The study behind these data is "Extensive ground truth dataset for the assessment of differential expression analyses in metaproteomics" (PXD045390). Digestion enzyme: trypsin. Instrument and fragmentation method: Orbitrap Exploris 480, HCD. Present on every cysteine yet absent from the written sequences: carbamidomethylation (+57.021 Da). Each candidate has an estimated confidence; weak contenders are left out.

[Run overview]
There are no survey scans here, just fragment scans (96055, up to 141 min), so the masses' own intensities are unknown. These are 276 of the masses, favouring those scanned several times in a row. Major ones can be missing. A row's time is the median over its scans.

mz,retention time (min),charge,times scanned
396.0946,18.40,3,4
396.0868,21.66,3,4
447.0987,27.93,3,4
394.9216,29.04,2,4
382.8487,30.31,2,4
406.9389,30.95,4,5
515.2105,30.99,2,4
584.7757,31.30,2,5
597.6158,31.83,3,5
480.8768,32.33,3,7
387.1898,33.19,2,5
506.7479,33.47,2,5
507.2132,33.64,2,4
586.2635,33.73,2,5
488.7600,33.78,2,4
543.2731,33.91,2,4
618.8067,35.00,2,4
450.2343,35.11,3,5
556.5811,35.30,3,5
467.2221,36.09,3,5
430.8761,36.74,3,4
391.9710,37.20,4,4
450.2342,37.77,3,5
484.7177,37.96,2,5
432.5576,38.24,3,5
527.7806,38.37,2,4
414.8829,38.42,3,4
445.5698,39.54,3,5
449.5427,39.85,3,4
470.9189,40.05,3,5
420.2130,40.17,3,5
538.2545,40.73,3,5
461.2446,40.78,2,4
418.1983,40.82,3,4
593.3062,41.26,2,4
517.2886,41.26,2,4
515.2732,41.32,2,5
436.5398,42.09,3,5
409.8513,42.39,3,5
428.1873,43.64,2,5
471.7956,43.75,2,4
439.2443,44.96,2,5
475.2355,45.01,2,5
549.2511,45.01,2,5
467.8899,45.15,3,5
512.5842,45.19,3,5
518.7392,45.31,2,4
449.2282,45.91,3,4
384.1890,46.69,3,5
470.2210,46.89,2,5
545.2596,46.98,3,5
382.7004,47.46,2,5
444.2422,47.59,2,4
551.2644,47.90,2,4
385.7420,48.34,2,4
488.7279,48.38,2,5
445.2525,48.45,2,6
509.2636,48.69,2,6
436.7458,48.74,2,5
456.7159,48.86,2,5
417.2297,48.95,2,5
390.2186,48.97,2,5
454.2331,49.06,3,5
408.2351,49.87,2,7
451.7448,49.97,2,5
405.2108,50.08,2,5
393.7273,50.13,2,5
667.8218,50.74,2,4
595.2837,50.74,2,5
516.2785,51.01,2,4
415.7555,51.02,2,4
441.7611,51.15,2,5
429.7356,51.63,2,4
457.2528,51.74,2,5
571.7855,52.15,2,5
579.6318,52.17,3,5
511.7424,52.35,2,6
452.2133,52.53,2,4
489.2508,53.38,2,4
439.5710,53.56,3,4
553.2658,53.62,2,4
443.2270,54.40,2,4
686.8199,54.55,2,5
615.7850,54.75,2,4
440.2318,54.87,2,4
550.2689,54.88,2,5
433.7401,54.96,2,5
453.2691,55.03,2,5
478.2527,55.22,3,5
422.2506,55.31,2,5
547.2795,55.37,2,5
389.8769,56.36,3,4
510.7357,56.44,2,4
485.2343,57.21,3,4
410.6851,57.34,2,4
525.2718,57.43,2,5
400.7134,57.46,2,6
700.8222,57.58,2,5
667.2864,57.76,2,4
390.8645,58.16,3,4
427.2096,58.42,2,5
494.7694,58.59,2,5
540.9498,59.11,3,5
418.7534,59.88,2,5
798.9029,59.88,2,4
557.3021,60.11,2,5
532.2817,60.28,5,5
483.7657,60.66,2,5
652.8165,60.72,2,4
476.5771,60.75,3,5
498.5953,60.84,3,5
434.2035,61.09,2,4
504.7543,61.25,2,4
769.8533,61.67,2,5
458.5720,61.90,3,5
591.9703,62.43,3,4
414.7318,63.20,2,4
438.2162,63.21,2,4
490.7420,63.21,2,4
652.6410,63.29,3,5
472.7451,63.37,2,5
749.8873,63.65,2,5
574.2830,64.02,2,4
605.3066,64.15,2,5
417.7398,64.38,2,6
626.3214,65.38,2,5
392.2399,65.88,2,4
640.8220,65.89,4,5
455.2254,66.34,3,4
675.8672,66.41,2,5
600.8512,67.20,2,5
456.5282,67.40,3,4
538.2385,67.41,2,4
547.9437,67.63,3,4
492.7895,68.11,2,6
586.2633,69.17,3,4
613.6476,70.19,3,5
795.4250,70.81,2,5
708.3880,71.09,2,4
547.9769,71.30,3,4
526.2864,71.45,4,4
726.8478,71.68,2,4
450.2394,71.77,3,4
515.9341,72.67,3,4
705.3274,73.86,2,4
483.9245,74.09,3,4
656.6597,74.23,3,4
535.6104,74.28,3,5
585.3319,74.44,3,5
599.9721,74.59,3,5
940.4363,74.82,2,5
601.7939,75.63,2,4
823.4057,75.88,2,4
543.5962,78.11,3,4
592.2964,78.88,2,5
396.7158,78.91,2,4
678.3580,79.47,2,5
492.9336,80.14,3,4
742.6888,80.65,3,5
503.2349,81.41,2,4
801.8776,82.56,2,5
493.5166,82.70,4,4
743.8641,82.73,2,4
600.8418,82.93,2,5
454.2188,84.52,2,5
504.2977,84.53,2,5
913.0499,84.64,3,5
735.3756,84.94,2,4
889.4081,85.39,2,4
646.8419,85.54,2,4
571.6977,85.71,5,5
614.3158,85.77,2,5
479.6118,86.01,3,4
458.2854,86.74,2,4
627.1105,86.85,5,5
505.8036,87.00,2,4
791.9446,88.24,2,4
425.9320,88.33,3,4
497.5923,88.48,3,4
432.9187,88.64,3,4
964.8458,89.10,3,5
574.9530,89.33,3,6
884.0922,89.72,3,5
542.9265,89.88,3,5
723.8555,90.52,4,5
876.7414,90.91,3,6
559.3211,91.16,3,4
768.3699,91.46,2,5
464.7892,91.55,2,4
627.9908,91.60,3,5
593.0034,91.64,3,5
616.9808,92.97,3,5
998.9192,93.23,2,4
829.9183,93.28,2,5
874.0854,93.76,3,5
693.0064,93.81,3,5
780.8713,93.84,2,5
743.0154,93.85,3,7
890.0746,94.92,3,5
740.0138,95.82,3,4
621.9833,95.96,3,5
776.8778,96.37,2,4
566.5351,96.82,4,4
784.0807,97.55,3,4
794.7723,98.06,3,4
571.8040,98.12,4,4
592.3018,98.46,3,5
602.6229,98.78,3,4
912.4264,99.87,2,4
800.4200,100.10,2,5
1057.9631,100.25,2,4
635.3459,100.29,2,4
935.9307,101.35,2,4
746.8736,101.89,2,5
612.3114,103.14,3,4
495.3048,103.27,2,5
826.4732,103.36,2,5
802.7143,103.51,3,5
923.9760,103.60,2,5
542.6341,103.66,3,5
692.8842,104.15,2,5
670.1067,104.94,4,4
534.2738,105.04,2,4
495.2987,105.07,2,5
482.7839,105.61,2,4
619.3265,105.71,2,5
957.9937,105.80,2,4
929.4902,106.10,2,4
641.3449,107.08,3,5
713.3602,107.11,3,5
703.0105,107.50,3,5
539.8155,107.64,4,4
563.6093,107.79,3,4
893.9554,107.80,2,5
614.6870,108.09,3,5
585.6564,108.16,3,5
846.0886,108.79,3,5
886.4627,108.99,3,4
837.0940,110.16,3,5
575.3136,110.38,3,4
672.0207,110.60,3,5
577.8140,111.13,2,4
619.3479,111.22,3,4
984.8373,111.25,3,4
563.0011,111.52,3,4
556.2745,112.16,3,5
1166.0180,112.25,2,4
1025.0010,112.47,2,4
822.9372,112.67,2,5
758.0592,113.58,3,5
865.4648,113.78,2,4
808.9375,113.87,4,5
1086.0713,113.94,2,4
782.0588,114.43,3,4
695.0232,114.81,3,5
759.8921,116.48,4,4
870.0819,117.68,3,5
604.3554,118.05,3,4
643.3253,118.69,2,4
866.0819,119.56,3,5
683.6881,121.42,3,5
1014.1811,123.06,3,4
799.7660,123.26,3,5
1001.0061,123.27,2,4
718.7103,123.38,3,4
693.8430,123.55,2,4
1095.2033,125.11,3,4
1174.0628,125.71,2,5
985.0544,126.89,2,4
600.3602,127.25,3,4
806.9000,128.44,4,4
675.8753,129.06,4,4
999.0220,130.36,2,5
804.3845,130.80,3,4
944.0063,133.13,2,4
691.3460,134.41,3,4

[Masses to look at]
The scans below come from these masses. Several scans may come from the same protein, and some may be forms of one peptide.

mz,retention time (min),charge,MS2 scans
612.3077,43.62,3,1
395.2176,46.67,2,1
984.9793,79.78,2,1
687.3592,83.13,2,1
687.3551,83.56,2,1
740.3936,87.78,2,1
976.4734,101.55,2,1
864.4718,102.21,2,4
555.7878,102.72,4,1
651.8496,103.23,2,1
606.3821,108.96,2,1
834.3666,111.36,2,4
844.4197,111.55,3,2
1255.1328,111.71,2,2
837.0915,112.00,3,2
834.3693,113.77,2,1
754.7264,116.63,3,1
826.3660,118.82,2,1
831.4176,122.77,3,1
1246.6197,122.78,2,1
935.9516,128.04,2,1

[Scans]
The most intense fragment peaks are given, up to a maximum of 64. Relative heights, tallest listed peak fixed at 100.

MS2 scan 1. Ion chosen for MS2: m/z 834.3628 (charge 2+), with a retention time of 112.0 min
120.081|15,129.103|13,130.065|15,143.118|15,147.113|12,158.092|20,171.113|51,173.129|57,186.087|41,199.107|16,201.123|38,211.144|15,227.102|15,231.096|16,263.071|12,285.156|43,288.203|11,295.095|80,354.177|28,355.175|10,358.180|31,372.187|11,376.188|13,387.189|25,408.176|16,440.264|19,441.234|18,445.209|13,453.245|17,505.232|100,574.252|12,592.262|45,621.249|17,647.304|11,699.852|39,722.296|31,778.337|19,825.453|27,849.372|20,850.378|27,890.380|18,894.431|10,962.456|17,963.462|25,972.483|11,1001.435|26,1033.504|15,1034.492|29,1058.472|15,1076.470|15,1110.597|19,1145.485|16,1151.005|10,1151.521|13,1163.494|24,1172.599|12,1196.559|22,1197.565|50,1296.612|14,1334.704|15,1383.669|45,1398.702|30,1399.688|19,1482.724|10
Sequence: TPTYGSDPAWSPLM(ox)E - 0.99
From: Tol-Pal system protein TolB (tolB, Q1MC72, Rhizobium johnstonii)
Fragment matches: [(295.095, "y2"), (408.176, "y3"), (505.232, "y4"), (592.262, "y5"), (778.337, "y6"), (849.372, "y7"), (199.107, "b2"), (722.296, "b7"), (890.380, "b9"), (1076.470, "b10"), (1163.494, "b11"), (231.096, "y2-CH4SO"), (441.234, "y4-CH4SO"), (574.252, "y5-H2O"), (445.209, "b4-H2O"), (1058.472, "b10-H2O"), (1145.485, "b11-H2O"), (171.113, "a2"), (355.175, "int PAW"), (358.180, "int PLM(ox)"), (621.249, "int PTYGSD")]
Apparently also in the isolation window: NAVSVYALAMEAADGGK [z=2] - y1 147.113, b2 186.087, b3 285.156, b4 372.187, y10 962.456, y12 1196.559

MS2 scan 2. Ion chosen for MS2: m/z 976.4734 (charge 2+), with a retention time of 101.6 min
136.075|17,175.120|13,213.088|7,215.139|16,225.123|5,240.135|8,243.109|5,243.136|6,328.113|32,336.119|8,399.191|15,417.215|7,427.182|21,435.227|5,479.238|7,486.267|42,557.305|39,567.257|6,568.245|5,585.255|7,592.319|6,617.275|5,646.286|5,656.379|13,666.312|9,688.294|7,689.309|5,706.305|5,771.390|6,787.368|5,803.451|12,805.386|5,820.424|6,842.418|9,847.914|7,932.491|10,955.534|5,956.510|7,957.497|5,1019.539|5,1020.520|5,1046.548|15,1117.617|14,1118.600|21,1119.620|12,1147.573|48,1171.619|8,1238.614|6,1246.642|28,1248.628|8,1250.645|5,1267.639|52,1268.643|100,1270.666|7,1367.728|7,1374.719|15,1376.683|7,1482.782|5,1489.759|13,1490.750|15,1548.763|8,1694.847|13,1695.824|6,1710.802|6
Sequence: EIGYDGAVTNEFVAPVDR - 0.99
From: Epimerase (pRL120585, Q1M3M9, Rhizobium johnstonii)
Fragment matches: [(175.120, "y1"), (486.267, "y4"), (557.305, "y5"), (656.379, "y6"), (803.451, "y7"), (932.491, "y8"), (1046.548, "y9"), (1147.573, "y10"), (1246.642, "y11"), (1374.719, "y13"), (1489.759, "y14"), (243.136, "b2"), (706.305, "b7"), (805.386, "b8"), (225.123, "b2-H2O"), (688.294, "b7-H2O"), (787.368, "b8-H2O"), (215.139, "a2"), (336.119, "int GYD"), (136.075, "Imm-Y"), (1490.750, "y14 iso1")]

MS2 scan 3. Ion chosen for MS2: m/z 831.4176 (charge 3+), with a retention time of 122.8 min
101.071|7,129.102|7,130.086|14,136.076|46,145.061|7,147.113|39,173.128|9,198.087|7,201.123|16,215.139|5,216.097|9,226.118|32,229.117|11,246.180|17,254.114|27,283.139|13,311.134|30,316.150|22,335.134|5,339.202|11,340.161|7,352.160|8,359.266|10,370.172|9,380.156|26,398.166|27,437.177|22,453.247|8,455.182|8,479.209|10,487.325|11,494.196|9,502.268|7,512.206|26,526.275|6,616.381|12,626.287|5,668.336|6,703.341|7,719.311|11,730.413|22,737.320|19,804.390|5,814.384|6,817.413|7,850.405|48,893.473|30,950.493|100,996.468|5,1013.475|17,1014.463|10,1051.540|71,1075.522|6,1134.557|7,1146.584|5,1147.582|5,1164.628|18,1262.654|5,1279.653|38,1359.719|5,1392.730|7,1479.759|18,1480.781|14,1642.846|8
Sequence: (pyro)-QAAGSGGPQLYSIDLTGYNEQLVK - 0.50; or (pyro)-QAAGSGGPQLYSIDLTGYNEQIVK - 0.50
From: Tol-Pal system protein TolB (tolB, Q1MC72, Rhizobium johnstonii)
Fragment matches for the leading candidate: [(147.113, "y1"), (246.180, "y2"), (359.266, "y3"), (487.325, "y4"), (730.413, "y6"), (893.473, "y7"), (950.493, "y8"), (1051.540, "y9"), (526.275, "y9^2"), (1164.628, "y10"), (1279.653, "y11"), (1392.730, "y12"), (1479.759, "y13"), (1642.846, "y14"), (254.114, "b3"), (311.134, "b4"), (398.166, "b5"), (455.182, "b6"), (512.206, "b7"), (737.320, "b9"), (850.405, "b10"), (1013.475, "b11"), (129.102, "y1-H2O"), (130.086, "y1-NH3"), (1146.584, "y22-H2O^2"), (380.156, "b5-H2O"), (437.177, "b6-H2O"), (494.196, "b7-H2O"), (719.311, "b9-H2O"), (226.118, "a3"), (283.139, "a4"), (370.172, "a5"), (145.061, "int GS"), (173.128, "int SI-CO"), (198.087, "int AGS-H2O"), (201.123, "int SI"), (215.139, "int LT"), (216.097, "int AGS"), (229.117, "int ID"), (316.150, "int SID"), (335.134, "int GYN"), (339.202, "int PQL"), (340.161, "int GGPQ"), (502.268, "int PQLY"), (101.071, "Imm-Q"), (136.076, "Imm-Y")]

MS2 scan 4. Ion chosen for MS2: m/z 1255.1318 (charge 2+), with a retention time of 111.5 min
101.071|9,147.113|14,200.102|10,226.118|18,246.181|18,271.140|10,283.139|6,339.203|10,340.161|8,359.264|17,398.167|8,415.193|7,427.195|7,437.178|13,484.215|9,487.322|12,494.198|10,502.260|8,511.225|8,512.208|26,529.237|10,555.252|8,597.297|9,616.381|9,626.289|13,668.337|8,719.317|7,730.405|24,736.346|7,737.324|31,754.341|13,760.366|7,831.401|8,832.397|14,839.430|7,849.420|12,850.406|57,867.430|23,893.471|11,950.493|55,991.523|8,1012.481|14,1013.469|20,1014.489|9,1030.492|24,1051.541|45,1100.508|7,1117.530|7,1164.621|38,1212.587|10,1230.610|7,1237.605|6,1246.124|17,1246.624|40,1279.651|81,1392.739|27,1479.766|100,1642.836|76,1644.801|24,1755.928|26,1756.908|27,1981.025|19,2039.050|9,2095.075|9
Sequence: QAAGSGGPQLYSIDLTGYNEQLVK - 0.50; or QAAGSGGPQLYSIDLTGYNEQIVK - 0.50
From: Tol-Pal system protein TolB (tolB, Q1MC72, Rhizobium johnstonii)
Fragment matches for the leading candidate: [(147.113, "y1"), (246.181, "y2"), (359.264, "y3"), (487.322, "y4"), (730.405, "y6"), (893.471, "y7"), (950.493, "y8"), (1051.541, "y9"), (1164.621, "y10"), (1279.651, "y11"), (1392.739, "y12"), (1479.766, "y13"), (1642.836, "y14"), (1755.928, "y15"), (1981.025, "y17"), (2095.075, "y19"), (200.102, "b2"), (271.140, "b3"), (415.193, "b5"), (529.237, "b7"), (626.289, "b8"), (754.341, "b9"), (867.430, "b10"), (1030.492, "b11"), (1117.530, "b12"), (1230.610, "b13"), (398.167, "b5-NH3"), (511.225, "b7-H2O"), (512.208, "b7-NH3"), (737.324, "b9-NH3"), (849.420, "b10-H2O"), (850.406, "b10-NH3"), (1012.481, "b11-H2O"), (1013.469, "b11-NH3"), (1100.508, "b12-NH3"), (1212.587, "b13-H2O"), (101.071, "a1"), (839.430, "a10"), (1246.124, "parent-H2O^2"), (1246.624, "parent-NH3^2"), (226.118, "int PQ"), (283.139, "int GPQ"), (339.203, "int PQL"), (340.161, "int GGPQ")]

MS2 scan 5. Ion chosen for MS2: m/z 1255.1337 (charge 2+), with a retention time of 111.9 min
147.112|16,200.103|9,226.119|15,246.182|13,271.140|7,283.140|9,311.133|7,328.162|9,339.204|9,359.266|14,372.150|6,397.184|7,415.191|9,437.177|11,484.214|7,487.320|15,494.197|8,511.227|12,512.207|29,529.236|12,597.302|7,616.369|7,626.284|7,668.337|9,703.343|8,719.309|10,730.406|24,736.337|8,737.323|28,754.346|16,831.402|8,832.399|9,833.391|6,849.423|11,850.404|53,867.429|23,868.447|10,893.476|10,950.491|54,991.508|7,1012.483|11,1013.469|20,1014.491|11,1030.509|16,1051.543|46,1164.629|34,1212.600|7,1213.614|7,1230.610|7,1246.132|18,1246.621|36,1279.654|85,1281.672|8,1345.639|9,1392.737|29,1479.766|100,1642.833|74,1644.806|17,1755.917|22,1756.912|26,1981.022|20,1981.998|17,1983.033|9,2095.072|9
Sequence: QAAGSGGPQLYSIDLTGYNEQLVK - 0.50; or QAAGSGGPQLYSIDLTGYNEQIVK - 0.50
From: Tol-Pal system protein TolB (tolB, Q1MC72, Rhizobium johnstonii)
Fragment matches for the leading candidate: [(147.112, "y1"), (246.182, "y2"), (359.266, "y3"), (487.320, "y4"), (616.369, "y5"), (730.406, "y6"), (893.476, "y7"), (950.491, "y8"), (1051.543, "y9"), (1164.629, "y10"), (1279.654, "y11"), (1392.737, "y12"), (1479.766, "y13"), (1642.833, "y14"), (1755.917, "y15"), (1981.022, "y17"), (2095.072, "y19"), (200.103, "b2"), (271.140, "b3"), (328.162, "b4"), (415.191, "b5"), (529.236, "b7"), (626.284, "b8"), (754.346, "b9"), (867.429, "b10"), (1230.610, "b13"), (1345.639, "b14"), (311.133, "b4-NH3"), (397.184, "b5-H2O"), (511.227, "b7-H2O"), (512.207, "b7-NH3"), (736.337, "b9-H2O"), (737.323, "b9-NH3"), (849.423, "b10-H2O"), (850.404, "b10-NH3"), (1012.483, "b11-H2O"), (1013.469, "b11-NH3"), (1212.600, "b13-H2O"), (1246.132, "parent-H2O^2"), (1246.621, "parent-NH3^2"), (226.119, "int PQ"), (283.140, "int GPQ"), (339.204, "int PQL"), (372.150, "int NEQ"), (1756.912, "y15 iso1")]

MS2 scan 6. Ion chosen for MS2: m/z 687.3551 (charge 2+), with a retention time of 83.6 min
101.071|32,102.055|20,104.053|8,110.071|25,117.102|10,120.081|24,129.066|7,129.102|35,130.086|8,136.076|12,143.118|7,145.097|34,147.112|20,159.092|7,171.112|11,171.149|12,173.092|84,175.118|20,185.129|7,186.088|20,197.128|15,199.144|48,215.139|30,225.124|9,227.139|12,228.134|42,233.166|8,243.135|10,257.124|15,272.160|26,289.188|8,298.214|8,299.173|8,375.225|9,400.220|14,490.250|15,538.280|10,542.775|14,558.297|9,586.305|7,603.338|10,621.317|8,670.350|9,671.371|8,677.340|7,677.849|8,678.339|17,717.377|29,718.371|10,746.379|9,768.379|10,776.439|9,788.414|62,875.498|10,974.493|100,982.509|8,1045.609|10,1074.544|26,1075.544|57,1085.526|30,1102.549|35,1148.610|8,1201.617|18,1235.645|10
Sequence: TAVQWANLDVEK - 0.99
From: Sec-independent protein translocase protein TatC (tatC, Q1MHM3, Rhizobium johnstonii)
Fragment matches: [(147.112, "y1"), (375.225, "y3"), (490.250, "y4"), (603.338, "y5"), (717.377, "y6"), (788.414, "y7"), (974.493, "y8"), (1102.549, "y9"), (1201.617, "y10"), (173.092, "b2"), (272.160, "b3"), (400.220, "b4"), (586.305, "b5"), (129.102, "y1-H2O"), (130.086, "y1-NH3"), (1085.526, "y9-NH3"), (542.775, "y9-H2O^2"), (145.097, "a2"), (143.118, "int AV-CO"), (171.112, "int AV"), (186.088, "int AN"), (228.134, "int VQ"), (299.173, "int AVQ"), (101.071, "Imm-Q"), (102.055, "Imm-E"), (159.092, "Imm-W")]

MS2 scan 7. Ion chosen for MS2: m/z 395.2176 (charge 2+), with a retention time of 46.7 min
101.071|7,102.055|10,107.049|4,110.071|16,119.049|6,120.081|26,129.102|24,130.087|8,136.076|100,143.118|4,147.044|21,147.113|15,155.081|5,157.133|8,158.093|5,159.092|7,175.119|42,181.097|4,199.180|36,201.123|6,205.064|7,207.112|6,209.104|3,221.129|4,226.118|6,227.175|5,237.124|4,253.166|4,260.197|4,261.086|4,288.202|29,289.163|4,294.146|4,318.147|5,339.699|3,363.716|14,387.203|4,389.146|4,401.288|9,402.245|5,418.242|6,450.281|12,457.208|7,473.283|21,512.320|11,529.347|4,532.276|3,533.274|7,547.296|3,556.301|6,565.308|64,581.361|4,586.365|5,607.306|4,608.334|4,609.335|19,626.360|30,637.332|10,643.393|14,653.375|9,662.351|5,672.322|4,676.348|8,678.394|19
Sequence: (ac)-M(ox)AGALLR - 0.25; or GPSM(ox)LIR - 0.15; or other - 0.60
From: Uncharacterized protein (CHLRE_04g212000v5, A0A2K3DU02, Chlamydomonas reinhardtii), if the peptide is right
Fragment matches for the leading candidate: [(175.119, "y1"), (288.202, "y2"), (401.288, "y3"), (529.347, "y5"), (261.086, "b2"), (389.146, "b4"), (158.093, "y1-NH3"), (512.320, "y5-NH3")]

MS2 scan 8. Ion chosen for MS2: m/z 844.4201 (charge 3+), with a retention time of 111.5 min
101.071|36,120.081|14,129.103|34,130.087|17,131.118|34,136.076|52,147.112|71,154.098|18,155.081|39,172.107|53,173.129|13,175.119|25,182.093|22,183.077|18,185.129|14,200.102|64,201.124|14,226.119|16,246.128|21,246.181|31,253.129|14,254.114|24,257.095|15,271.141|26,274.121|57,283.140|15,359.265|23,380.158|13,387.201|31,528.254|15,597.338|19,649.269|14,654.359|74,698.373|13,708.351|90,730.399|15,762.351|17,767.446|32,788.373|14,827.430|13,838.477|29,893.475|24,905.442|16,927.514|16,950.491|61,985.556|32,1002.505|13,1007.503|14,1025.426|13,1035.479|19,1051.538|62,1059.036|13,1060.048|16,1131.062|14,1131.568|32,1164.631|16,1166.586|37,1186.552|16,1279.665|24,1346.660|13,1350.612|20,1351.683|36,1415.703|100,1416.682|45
Sequence: QAAGSGGPQLYSIDLTGYNEQLVK with a sodium ion in place of a proton (+21.982 Da) (unlocalised) - 0.20; or QAAGSGGPQLYSIDLTGYNEQIVK + a sodium ion in place of a proton (+21.982 Da) (site open) - 0.20; or other - 0.60
From: Tol-Pal system protein TolB (tolB, Q1MC72, Rhizobium johnstonii), if the peptide is right
Fragment matches for the leading candidate: [(147.112, "y1"), (246.181, "y2"), (359.265, "y3"), (730.399, "y6"), (893.475, "y7"), (950.491, "y8"), (1051.538, "y9"), (1164.631, "y10"), (1059.036, "y19^2"), (1131.062, "y21^2"), (1166.586, "y22^2"), (200.102, "b2"), (271.141, "b3"), (129.103, "y1-H2O"), (130.087, "y1-NH3"), (182.093, "b2-H2O"), (183.077, "b2-NH3"), (253.129, "b3-H2O"), (254.114, "b3-NH3"), (1350.612, "b14-NH3"), (101.071, "a1"), (172.107, "a2"), (283.140, "int GPQ"), (136.076, "Imm-Y"), (1131.568, "y21^2 iso1")]

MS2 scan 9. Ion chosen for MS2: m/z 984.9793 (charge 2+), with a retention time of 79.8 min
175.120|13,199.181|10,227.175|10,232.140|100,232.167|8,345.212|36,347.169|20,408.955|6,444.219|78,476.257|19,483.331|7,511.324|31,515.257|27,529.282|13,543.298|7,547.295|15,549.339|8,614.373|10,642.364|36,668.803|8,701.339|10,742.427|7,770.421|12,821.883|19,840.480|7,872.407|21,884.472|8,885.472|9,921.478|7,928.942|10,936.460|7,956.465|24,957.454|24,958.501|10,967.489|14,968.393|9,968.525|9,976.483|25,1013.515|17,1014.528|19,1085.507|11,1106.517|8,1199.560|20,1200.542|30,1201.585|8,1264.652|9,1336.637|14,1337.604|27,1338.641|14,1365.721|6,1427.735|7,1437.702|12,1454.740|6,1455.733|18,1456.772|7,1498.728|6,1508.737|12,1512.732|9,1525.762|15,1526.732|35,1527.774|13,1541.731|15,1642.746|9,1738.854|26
Sequence: ILTTGFHNEGPTWAPN(deam)GR - 0.99
From: Tol-Pal system protein TolB (tolB, Q1MC72, Rhizobium johnstonii)
Fragment matches: [(175.120, "y1"), (232.140, "y2"), (347.169, "y3"), (444.219, "y4"), (515.257, "y5"), (701.339, "y6"), (956.465, "y9"), (1085.507, "y10"), (1199.560, "y11"), (668.803, "y12^2"), (227.175, "b2"), (770.421, "b7"), (884.472, "b8"), (1013.515, "b9"), (1525.762, "b14"), (1437.702, "b13-NH3"), (1508.737, "b14-NH3"), (199.181, "a2"), (742.427, "a7"), (976.483, "parent-NH3^2")]

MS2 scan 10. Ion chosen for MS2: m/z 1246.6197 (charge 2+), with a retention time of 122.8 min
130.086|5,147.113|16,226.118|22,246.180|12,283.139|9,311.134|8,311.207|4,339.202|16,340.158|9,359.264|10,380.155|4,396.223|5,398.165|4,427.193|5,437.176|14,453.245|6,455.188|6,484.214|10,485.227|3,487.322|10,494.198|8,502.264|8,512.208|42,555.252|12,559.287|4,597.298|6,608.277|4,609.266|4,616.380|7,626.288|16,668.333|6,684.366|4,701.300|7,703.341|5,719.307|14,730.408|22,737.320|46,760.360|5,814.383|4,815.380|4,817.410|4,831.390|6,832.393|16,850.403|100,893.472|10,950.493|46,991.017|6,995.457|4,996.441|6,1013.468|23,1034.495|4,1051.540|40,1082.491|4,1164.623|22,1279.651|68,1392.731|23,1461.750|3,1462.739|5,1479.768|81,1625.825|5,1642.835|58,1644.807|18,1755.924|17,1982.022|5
Sequence: (pyro)-QAAGSGGPQLYSIDLTGYNEQLVK - 0.50; or (pyro)-QAAGSGGPQLYSIDLTGYNEQIVK - 0.50
From: Tol-Pal system protein TolB (tolB, Q1MC72, Rhizobium johnstonii)
Fragment matches for the leading candidate: [(147.113, "y1"), (246.180, "y2"), (359.264, "y3"), (487.322, "y4"), (730.408, "y6"), (893.472, "y7"), (950.493, "y8"), (1051.540, "y9"), (1164.623, "y10"), (1279.651, "y11"), (1392.731, "y12"), (1479.768, "y13"), (1642.835, "y14"), (1755.924, "y15"), (991.017, "y17^2"), (311.134, "b4"), (398.165, "b5"), (455.188, "b6"), (512.208, "b7"), (609.266, "b8"), (737.320, "b9"), (850.403, "b10"), (1013.468, "b11"), (130.086, "y1-NH3"), (1461.750, "y13-H2O"), (1462.739, "y13-NH3"), (380.155, "b5-H2O"), (437.176, "b6-H2O"), (494.198, "b7-H2O"), (719.307, "b9-H2O"), (832.393, "b10-H2O"), (995.457, "b11-H2O"), (996.441, "b11-NH3"), (1082.491, "b12-H2O"), (226.118, "a3"), (283.139, "a4"), (427.193, "a6"), (484.214, "a7"), (339.202, "int PQL"), (340.158, "int GGPQ"), (396.223, "int GPQL"), (502.264, "int PQLY")]

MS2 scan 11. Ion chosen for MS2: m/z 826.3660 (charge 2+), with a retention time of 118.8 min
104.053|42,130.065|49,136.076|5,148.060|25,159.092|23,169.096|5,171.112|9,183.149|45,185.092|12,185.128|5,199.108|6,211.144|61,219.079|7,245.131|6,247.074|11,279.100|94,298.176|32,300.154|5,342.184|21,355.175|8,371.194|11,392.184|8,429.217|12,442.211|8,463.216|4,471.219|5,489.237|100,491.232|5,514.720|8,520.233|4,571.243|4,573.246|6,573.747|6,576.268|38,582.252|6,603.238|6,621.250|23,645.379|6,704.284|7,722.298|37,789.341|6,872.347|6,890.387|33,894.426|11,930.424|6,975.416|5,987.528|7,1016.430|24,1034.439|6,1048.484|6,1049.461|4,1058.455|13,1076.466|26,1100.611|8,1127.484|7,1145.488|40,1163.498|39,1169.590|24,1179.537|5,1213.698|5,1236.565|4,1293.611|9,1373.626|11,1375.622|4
Against scan 1, the neutral mass is about 15.99 Da lighter. Shared peaks include that scan's b2, b7, b9, b10 and b11. Shifted by that mass: scan 1's y2 to 279.100, y3 to 392.184, y4 to 489.237, y5 to 576.268.
Sequence: TPTYGSDPAWSPLME - 0.99
From: Tol-Pal system protein TolB (tolB, Q1MC72, Rhizobium johnstonii)
Fragment matches: [(148.060, "y1"), (279.100, "y2"), (392.184, "y3"), (489.237, "y4"), (576.268, "y5"), (199.108, "b2"), (300.154, "b3"), (463.216, "b4"), (722.298, "b7"), (890.387, "b9"), (1076.466, "b10"), (1163.498, "b11"), (1373.626, "b13"), (704.284, "b7-H2O"), (1058.455, "b10-H2O"), (1145.488, "b11-H2O"), (171.112, "a2"), (169.096, "int PA"), (183.149, "int PL-CO"), (185.092, "int SP"), (211.144, "int PL"), (245.131, "int LM"), (298.176, "int SPL"), (342.184, "int PLM"), (355.175, "int PAW"), (429.217, "int SPLM"), (621.250, "int PTYGSD"), (104.053, "Imm-M"), (136.076, "Imm-Y"), (159.092, "Imm-W")]

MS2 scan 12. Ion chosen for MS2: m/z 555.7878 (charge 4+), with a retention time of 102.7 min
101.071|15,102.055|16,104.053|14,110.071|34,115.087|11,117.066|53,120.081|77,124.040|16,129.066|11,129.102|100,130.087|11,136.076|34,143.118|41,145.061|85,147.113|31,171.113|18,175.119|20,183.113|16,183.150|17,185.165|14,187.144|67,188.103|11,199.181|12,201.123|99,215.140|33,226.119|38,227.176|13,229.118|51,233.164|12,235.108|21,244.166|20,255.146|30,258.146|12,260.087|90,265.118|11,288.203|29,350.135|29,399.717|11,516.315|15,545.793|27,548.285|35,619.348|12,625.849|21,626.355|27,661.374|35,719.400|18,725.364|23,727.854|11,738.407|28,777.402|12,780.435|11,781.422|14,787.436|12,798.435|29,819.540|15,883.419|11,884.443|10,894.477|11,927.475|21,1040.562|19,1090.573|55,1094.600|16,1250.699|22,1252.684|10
Sequence: SGDIEDKPQPLIEHLMELR - 0.99
From: Sec-independent protein translocase protein TatC (tatC, Q1MHM3, Rhizobium johnstonii)
Fragment matches: [(175.119, "y1"), (288.203, "y2"), (548.285, "y4"), (661.374, "y5"), (798.435, "y6"), (399.717, "y6^2"), (927.475, "y7"), (1040.562, "y8"), (1250.699, "y10"), (625.849, "y10^2"), (738.407, "y12^2"), (145.061, "b2"), (260.087, "b3"), (117.066, "a2"), (101.071, "Imm-Q"), (102.055, "Imm-E"), (104.053, "Imm-M"), (110.071, "Imm-H"), (626.355, "y10^2 iso1")]

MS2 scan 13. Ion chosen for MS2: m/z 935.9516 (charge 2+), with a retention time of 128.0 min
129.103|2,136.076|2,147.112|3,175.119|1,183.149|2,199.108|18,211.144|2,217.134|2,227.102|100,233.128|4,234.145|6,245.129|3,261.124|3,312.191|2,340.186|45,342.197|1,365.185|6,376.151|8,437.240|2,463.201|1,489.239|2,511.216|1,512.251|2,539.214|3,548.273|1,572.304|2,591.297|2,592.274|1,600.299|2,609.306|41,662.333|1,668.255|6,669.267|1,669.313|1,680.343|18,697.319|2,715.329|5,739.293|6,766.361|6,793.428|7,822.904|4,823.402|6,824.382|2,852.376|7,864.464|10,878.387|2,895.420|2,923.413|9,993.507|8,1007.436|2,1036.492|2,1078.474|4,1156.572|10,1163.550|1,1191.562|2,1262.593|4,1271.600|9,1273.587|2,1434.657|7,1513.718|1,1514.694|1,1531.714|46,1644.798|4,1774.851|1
Sequence: none found

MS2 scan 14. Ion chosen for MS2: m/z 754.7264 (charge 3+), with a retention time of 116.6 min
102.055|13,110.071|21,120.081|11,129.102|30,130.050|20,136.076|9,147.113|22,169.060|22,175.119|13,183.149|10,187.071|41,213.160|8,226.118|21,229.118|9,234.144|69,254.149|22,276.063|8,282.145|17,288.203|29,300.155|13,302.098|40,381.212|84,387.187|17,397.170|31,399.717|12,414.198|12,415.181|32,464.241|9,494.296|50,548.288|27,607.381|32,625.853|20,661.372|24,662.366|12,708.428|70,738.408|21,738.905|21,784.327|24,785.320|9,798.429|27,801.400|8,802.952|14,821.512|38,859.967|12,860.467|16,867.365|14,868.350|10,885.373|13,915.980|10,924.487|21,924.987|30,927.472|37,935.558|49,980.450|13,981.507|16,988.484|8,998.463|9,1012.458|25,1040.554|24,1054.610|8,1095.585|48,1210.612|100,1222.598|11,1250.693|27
Against scan 12, this peptide measures about 42.04 Da heavier. Recurring here: scan 12's y5, y6, y6^2, y7, y8, y10, y10^2 and y12^2.
Sequence: (ac)-SGDIEDKPQPLIEHLMELR - 0.90
From: Sec-independent protein translocase protein TatC (tatC, Q1MHM3, Rhizobium johnstonii)
Fragment matches: [(175.119, "y1"), (288.203, "y2"), (548.288, "y4"), (661.372, "y5"), (798.429, "y6"), (399.717, "y6^2"), (927.472, "y7"), (464.241, "y7^2"), (1040.554, "y8"), (1250.693, "y10"), (625.853, "y10^2"), (738.408, "y12^2"), (859.967, "y14^2"), (924.487, "y15^2"), (130.050, "b1"), (187.071, "b2"), (302.098, "b3"), (415.181, "b4"), (1012.458, "b9"), (1222.598, "b11"), (801.400, "b14^2"), (915.980, "y15-NH3^2"), (169.060, "b2-H2O"), (397.170, "b4-H2O"), (867.365, "b8-NH3"), (102.055, "a1"), (387.187, "a4"), (110.071, "Imm-H"), (738.905, "y12^2 iso1"), (860.467, "y14^2 iso1"), (924.987, "y15^2 iso1")]
Apparently also in the isolation window: EGIDCNLTLLFSK [z=2] - y1 147.113, y2 234.144, b3 300.155, y3 381.212, y4 494.296, y5 607.381, y6 708.428, y7 821.512, y8 935.558, y9 1095.585, y10 1210.612

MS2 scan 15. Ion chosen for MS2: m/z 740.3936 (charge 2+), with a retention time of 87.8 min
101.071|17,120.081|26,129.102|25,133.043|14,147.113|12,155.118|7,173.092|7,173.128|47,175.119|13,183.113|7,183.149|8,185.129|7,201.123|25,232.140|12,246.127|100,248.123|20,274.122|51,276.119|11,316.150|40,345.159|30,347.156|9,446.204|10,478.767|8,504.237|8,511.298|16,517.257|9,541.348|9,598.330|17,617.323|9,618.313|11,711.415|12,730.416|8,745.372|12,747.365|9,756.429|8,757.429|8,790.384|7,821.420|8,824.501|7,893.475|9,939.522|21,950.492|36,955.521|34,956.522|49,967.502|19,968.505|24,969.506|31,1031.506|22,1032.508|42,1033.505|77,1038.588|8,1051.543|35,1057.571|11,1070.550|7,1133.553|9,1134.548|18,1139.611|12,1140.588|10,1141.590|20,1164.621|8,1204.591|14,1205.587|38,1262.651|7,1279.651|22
Sequence: SIDLTGYNEQLVK - 0.45; or SIDLTGYNEQIVK - 0.45
From: Tol-Pal system protein TolB (tolB, Q1MC72, Rhizobium johnstonii)
Fragment matches for the leading candidate: [(147.113, "y1"), (730.416, "y6"), (893.475, "y7"), (950.492, "y8"), (1051.543, "y9"), (1164.621, "y10"), (1279.651, "y11"), (201.123, "b2"), (316.150, "b3"), (129.102, "y1-H2O"), (183.113, "b2-H2O"), (173.128, "a2"), (101.071, "Imm-Q")]

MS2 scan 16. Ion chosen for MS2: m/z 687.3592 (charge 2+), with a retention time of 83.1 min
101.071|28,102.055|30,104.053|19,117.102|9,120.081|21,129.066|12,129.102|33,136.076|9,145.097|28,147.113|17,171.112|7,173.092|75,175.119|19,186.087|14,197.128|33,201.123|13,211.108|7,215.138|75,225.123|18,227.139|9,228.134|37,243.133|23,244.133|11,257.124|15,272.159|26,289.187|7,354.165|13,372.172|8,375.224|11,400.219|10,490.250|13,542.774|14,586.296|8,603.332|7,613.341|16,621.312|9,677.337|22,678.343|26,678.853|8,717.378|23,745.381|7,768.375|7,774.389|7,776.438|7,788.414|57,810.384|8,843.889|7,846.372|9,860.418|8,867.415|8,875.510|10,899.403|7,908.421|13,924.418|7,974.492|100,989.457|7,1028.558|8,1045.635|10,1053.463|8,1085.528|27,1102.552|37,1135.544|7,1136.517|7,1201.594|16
Same precursor as scan 6 and at about the same time. Recurring here: scan 6's y1, y3, y4, y5, y6, y7, y8 and y9.
Sequence: TAVQWANLDVEK - 0.99
From: Sec-independent protein translocase protein TatC (tatC, Q1MHM3, Rhizobium johnstonii)
Fragment matches: [(147.113, "y1"), (375.224, "y3"), (490.250, "y4"), (603.332, "y5"), (717.378, "y6"), (788.414, "y7"), (974.492, "y8"), (1102.552, "y9"), (173.092, "b2"), (272.159, "b3"), (400.219, "b4"), (586.296, "b5"), (129.102, "y1-H2O"), (1085.528, "y9-NH3"), (542.774, "y9-H2O^2"), (145.097, "a2"), (171.112, "int AV"), (186.087, "int AN"), (228.134, "int VQ"), (101.071, "Imm-Q"), (102.055, "Imm-E")]

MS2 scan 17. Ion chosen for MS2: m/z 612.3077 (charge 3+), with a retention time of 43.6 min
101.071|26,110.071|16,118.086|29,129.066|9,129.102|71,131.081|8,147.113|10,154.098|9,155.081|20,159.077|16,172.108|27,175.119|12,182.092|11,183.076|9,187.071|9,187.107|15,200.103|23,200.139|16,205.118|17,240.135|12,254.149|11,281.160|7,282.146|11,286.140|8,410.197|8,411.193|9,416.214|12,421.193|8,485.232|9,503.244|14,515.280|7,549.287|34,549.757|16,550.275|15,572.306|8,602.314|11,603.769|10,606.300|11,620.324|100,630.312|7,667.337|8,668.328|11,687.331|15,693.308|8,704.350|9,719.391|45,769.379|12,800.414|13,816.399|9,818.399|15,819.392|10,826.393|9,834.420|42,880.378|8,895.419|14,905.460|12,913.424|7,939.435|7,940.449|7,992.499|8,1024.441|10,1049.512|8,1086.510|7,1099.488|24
Sequence: QAVEKETGSADVAKTDSV - 0.99
From: Sec-independent protein translocase protein TatC (tatC, Q1MHM3, Rhizobium johnstonii)
Fragment matches: [(118.086, "y1"), (205.118, "y2"), (421.193, "y4"), (549.287, "y5"), (620.324, "y6"), (719.391, "y7"), (834.420, "y8"), (905.460, "y9"), (992.499, "y10"), (1049.512, "y11"), (704.350, "y14^2"), (818.399, "y16^2"), (200.103, "b2"), (187.107, "y2-H2O"), (602.314, "y6-H2O"), (182.092, "b2-H2O"), (183.076, "b2-NH3"), (281.160, "b3-H2O"), (282.146, "b3-NH3"), (411.193, "b4-NH3"), (667.337, "b6-H2O"), (668.328, "b6-NH3"), (769.379, "b7-NH3"), (826.393, "b8-NH3"), (913.424, "b9-NH3"), (1099.488, "b11-NH3"), (549.757, "b11-H2O^2"), (101.071, "a1"), (172.108, "a2"), (606.300, "parent-H2O^3"), (131.081, "int TG-CO"), (159.077, "int TG"), (187.071, "int AD"), (200.139, "int AK"), (286.140, "int ADV"), (416.214, "int KETG")]

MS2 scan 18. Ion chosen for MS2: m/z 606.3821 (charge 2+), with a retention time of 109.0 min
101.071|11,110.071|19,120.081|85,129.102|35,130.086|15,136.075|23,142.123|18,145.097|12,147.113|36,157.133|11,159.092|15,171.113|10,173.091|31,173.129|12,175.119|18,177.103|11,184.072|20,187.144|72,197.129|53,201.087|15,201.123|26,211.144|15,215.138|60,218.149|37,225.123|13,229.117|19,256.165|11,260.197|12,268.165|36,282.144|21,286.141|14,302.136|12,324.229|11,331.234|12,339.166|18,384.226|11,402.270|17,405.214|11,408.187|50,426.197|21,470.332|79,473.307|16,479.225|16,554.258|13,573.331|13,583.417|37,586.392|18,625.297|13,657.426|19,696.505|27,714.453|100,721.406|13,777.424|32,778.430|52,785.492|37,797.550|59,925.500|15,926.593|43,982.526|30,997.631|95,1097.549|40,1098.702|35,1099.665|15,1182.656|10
Sequence: ITAETILPLIK - 0.99
From: Epimerase (pRL120585, Q1M3M9, Rhizobium johnstonii)
Fragment matches: [(147.113, "y1"), (260.197, "y2"), (470.332, "y4"), (583.417, "y5"), (696.505, "y6"), (797.550, "y7"), (926.593, "y8"), (997.631, "y9"), (215.138, "b2"), (129.102, "y1-H2O"), (130.086, "y1-NH3"), (197.129, "b2-H2O"), (268.165, "b3-H2O"), (187.144, "a2"), (302.136, "int TAE"), (324.229, "int ILP")]

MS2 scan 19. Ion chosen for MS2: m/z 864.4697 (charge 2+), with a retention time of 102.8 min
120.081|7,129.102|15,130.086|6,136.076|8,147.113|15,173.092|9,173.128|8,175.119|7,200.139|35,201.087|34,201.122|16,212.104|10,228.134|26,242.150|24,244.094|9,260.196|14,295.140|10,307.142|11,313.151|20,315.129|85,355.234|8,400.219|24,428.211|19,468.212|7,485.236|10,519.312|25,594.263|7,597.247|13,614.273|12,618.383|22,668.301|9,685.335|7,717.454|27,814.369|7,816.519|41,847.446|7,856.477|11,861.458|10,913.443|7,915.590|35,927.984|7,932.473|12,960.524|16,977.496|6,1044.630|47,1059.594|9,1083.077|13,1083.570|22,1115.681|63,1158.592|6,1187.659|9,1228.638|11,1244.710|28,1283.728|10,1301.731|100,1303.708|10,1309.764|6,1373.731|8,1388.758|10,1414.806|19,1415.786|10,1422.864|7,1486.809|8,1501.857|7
Sequence: LQLADGAVVNVQTFPR - 0.80; or other - 0.20
From: Spermidine/putrescine import ATP-binding protein PotA (potA, Q1M4T7, Rhizobium johnstonii), if the peptide is right
Fragment matches: [(175.119, "y1"), (861.458, "y7"), (960.524, "y8"), (1059.594, "y9"), (1187.659, "y11"), (1486.809, "y14"), (242.150, "b2"), (355.234, "b3"), (120.081, "Imm-F")]

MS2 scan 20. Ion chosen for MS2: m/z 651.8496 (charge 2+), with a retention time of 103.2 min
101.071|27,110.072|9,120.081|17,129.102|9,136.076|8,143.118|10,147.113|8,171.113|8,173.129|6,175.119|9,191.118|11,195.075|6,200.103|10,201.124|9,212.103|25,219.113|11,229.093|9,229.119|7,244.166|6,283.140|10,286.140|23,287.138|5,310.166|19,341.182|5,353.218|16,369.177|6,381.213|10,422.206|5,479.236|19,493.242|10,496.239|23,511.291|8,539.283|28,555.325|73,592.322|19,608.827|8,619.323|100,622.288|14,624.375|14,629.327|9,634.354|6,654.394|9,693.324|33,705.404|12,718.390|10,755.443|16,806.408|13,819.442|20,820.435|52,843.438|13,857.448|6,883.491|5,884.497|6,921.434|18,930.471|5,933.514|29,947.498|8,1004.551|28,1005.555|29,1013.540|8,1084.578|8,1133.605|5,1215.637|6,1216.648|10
Sequence: FAAGLGQLDWPK - 0.90
From: Epimerase (pRL120585, Q1M3M9, Rhizobium johnstonii)
Fragment matches: [(147.113, "y1"), (244.166, "y2"), (843.438, "y7"), (1013.540, "y9"), (1084.578, "y10"), (219.113, "b2"), (129.102, "y1-H2O"), (191.118, "a2"), (101.071, "Imm-Q"), (120.081, "Imm-F")]
Apparently also in the isolation window: NNIHIIDLAQTVPM(ox)LSR [z=3] - y1 175.119, b2 229.093, b4 479.236, b5 592.322, y5 619.323, b6 705.404, y6 718.390, y7 819.442, b7 820.435, b8 933.514, y8 947.498, b9 1004.551

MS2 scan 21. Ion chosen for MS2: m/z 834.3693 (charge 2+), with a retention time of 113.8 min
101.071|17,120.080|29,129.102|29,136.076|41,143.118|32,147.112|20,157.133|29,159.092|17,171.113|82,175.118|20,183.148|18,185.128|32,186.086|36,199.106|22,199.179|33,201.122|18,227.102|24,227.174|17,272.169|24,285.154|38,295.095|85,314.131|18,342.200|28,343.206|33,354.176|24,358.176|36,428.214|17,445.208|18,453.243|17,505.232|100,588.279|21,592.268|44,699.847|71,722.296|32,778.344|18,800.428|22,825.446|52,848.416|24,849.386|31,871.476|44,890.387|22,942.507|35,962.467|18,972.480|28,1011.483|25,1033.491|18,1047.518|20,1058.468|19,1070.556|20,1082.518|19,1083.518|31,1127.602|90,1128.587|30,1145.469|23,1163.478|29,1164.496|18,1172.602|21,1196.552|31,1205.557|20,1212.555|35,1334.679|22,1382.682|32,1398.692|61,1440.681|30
The same precursor as scan 1, but 2 min later. Recurring here: that scan's b2, b7, b9, y2, y4, y5, y6 and y7.
Sequence: TPTYGSDPAWSPLM(ox)E - 0.99
From: Tol-Pal system protein TolB (tolB, Q1MC72, Rhizobium johnstonii)
Fragment matches: [(295.095, "y2"), (505.232, "y4"), (592.268, "y5"), (778.344, "y6"), (849.386, "y7"), (199.106, "b2"), (722.296, "b7"), (890.387, "b9"), (445.208, "b4-H2O"), (1058.468, "b10-H2O"), (1145.469, "b11-H2O"), (171.113, "a2"), (358.176, "int PLM(ox)"), (136.076, "Imm-Y"), (159.092, "Imm-W")]
Apparently also in the isolation window: ALENLGQAASAWLAPR [z=2] - y1 175.118, b2 185.128, y2 272.169, y3 343.206, b4 428.214, y8 871.476, y9 942.507

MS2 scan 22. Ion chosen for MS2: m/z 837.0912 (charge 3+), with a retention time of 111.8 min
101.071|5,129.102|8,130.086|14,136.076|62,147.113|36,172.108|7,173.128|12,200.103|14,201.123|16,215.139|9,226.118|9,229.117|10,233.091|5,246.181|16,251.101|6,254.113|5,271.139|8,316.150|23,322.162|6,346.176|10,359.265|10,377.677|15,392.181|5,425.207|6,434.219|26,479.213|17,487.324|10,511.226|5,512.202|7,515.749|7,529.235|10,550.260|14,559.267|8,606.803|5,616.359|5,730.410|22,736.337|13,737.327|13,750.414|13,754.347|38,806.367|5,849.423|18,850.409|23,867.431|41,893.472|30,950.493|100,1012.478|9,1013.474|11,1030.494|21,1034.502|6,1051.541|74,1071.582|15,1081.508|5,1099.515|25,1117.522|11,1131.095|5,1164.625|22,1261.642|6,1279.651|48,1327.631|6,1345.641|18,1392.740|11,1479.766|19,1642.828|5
Sequence: QAAGSGGPQLYSIDLTGYNEQLVK - 0.50; or QAAGSGGPQLYSIDLTGYNEQIVK - 0.50
From: Tol-Pal system protein TolB (tolB, Q1MC72, Rhizobium johnstonii)
Fragment matches for the leading candidate: [(147.113, "y1"), (246.181, "y2"), (359.265, "y3"), (487.324, "y4"), (730.410, "y6"), (893.472, "y7"), (950.493, "y8"), (1051.541, "y9"), (1164.625, "y10"), (1279.651, "y11"), (1392.740, "y12"), (1479.766, "y13"), (1642.828, "y14"), (200.103, "b2"), (271.139, "b3"), (529.235, "b7"), (754.347, "b9"), (867.431, "b10"), (1030.494, "b11"), (1117.522, "b12"), (1345.641, "b14"), (129.102, "y1-H2O"), (130.086, "y1-NH3"), (1261.642, "y11-H2O"), (254.113, "b3-NH3"), (511.226, "b7-H2O"), (736.337, "b9-H2O"), (737.327, "b9-NH3"), (849.423, "b10-H2O"), (850.409, "b10-NH3"), (1012.478, "b11-H2O"), (1013.474, "b11-NH3"), (1099.515, "b12-H2O"), (1327.631, "b14-H2O"), (101.071, "a1"), (172.108, "a2"), (173.128, "int SI-CO"), (201.123, "int SI"), (215.139, "int LT"), (226.118, "int PQ"), (229.117, "int ID"), (233.091, "int YS-H2O"), (251.101, "int YS"), (316.150, "int SID"), (479.213, "int YSID"), (136.076, "Imm-Y")]

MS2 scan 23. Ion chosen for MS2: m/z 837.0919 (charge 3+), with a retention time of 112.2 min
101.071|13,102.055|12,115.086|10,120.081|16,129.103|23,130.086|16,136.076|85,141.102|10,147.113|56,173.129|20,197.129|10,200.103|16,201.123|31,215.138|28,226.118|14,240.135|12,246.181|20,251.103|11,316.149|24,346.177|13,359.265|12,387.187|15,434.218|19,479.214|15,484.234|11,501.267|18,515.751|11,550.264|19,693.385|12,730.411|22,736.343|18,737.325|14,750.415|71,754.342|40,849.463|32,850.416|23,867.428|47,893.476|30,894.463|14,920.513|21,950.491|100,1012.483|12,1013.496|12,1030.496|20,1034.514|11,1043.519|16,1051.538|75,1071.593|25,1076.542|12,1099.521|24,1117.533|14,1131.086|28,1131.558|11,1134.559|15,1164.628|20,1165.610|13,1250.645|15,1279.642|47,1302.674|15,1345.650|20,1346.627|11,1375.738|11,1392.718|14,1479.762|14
Sequence: QAAGSGGPQLYSIDLTGYNEQLVK - 0.50; or QAAGSGGPQLYSIDLTGYNEQIVK - 0.50
From: Tol-Pal system protein TolB (tolB, Q1MC72, Rhizobium johnstonii)
Fragment matches for the leading candidate: [(147.113, "y1"), (246.181, "y2"), (359.265, "y3"), (730.411, "y6"), (893.476, "y7"), (950.491, "y8"), (1051.538, "y9"), (1164.628, "y10"), (1279.642, "y11"), (1392.718, "y12"), (1479.762, "y13"), (200.103, "b2"), (754.342, "b9"), (867.428, "b10"), (1030.496, "b11"), (1117.533, "b12"), (1345.650, "b14"), (129.103, "y1-H2O"), (130.086, "y1-NH3"), (1034.514, "y9-NH3"), (736.343, "b9-H2O"), (737.325, "b9-NH3"), (850.416, "b10-NH3"), (1012.483, "b11-H2O"), (1099.521, "b12-H2O"), (101.071, "a1"), (173.129, "int SI-CO"), (197.129, "int LT-H2O"), (201.123, "int SI"), (215.138, "int LT"), (226.118, "int PQ"), (251.103, "int YS"), (316.149, "int SID"), (387.187, "int DLTG"), (479.214, "int YSID"), (102.055, "Imm-E"), (136.076, "Imm-Y")]

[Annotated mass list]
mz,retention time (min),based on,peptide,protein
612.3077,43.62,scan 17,QAVEKETGSADVAKTDSV,tatC
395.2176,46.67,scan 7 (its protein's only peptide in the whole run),(ac)-M(ox)AGALLR (only a guess),"Uncharacterized protein (A0A2K3DU02), if the peptide is right (rests on one peptide)"
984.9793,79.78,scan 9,ILTTGFHNEGPTWAPN(deam)GR,tolB
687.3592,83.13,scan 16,TAVQWANLDVEK,tatC
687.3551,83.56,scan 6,TAVQWANLDVEK,tatC
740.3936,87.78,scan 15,SIDLTGYNEQLVK (I or L uncertain),tolB
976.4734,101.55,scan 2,EIGYDGAVTNEFVAPVDR,Epimerase (Q1M3M9)
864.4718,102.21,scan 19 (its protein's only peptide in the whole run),LQLADGAVVNVQTFPR (uncertain),"potA, if the peptide is right (rests on one peptide)"
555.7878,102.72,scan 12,SGDIEDKPQPLIEHLMELR,tatC
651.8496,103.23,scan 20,FAAGLGQLDWPK,Epimerase (Q1M3M9)
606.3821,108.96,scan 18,ITAETILPLIK,Epimerase (Q1M3M9)
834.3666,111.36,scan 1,TPTYGSDPAWSPLM(ox)E,tolB
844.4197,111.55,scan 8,"QAAGSGGPQLYSIDLTGYNEQLVK plus a sodium ion in place of a proton (+21.982 Da), site not determined (only a guess)","tolB, if the peptide is right"
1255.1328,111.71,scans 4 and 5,QAAGSGGPQLYSIDLTGYNEQLVK (I or L uncertain),tolB
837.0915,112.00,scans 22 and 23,QAAGSGGPQLYSIDLTGYNEQLVK (I or L uncertain),tolB
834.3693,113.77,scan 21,TPTYGSDPAWSPLM(ox)E,tolB
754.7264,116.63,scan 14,(ac)-SGDIEDKPQPLIEHLMELR,tatC
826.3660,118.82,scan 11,TPTYGSDPAWSPLME,tolB
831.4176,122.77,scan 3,(pyro)-QAAGSGGPQLYSIDLTGYNEQLVK (I or L uncertain),tolB
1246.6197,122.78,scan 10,(pyro)-QAAGSGGPQLYSIDLTGYNEQLVK (I or L uncertain),tolB
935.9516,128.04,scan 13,no label,-

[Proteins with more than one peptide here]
- Scans 1, 3, 4, 5, 9, 10, 11, 15, 21, 22 and 23: 4 peptides of Tol-Pal system protein TolB (tolB, Q1MC72, Rhizobium johnstonii). These scans cover residues 373-390 and 397-435 of its 435 residues. Scan 8 may belong here too.
- Scans 2, 18 and 20: 3 peptides of Epimerase (pRL120585, Q1M3M9, Rhizobium johnstonii). These scans cover residues 206-217, 224-241 and 285-295 of its 295 residues.
- Scans 6, 12, 14, 16 and 17: 3 peptides of Sec-independent protein translocase protein TatC (tatC, Q1MHM3, Rhizobium johnstonii). These scans cover residues 2-20, 54-65 and 258-275 of its 275 residues.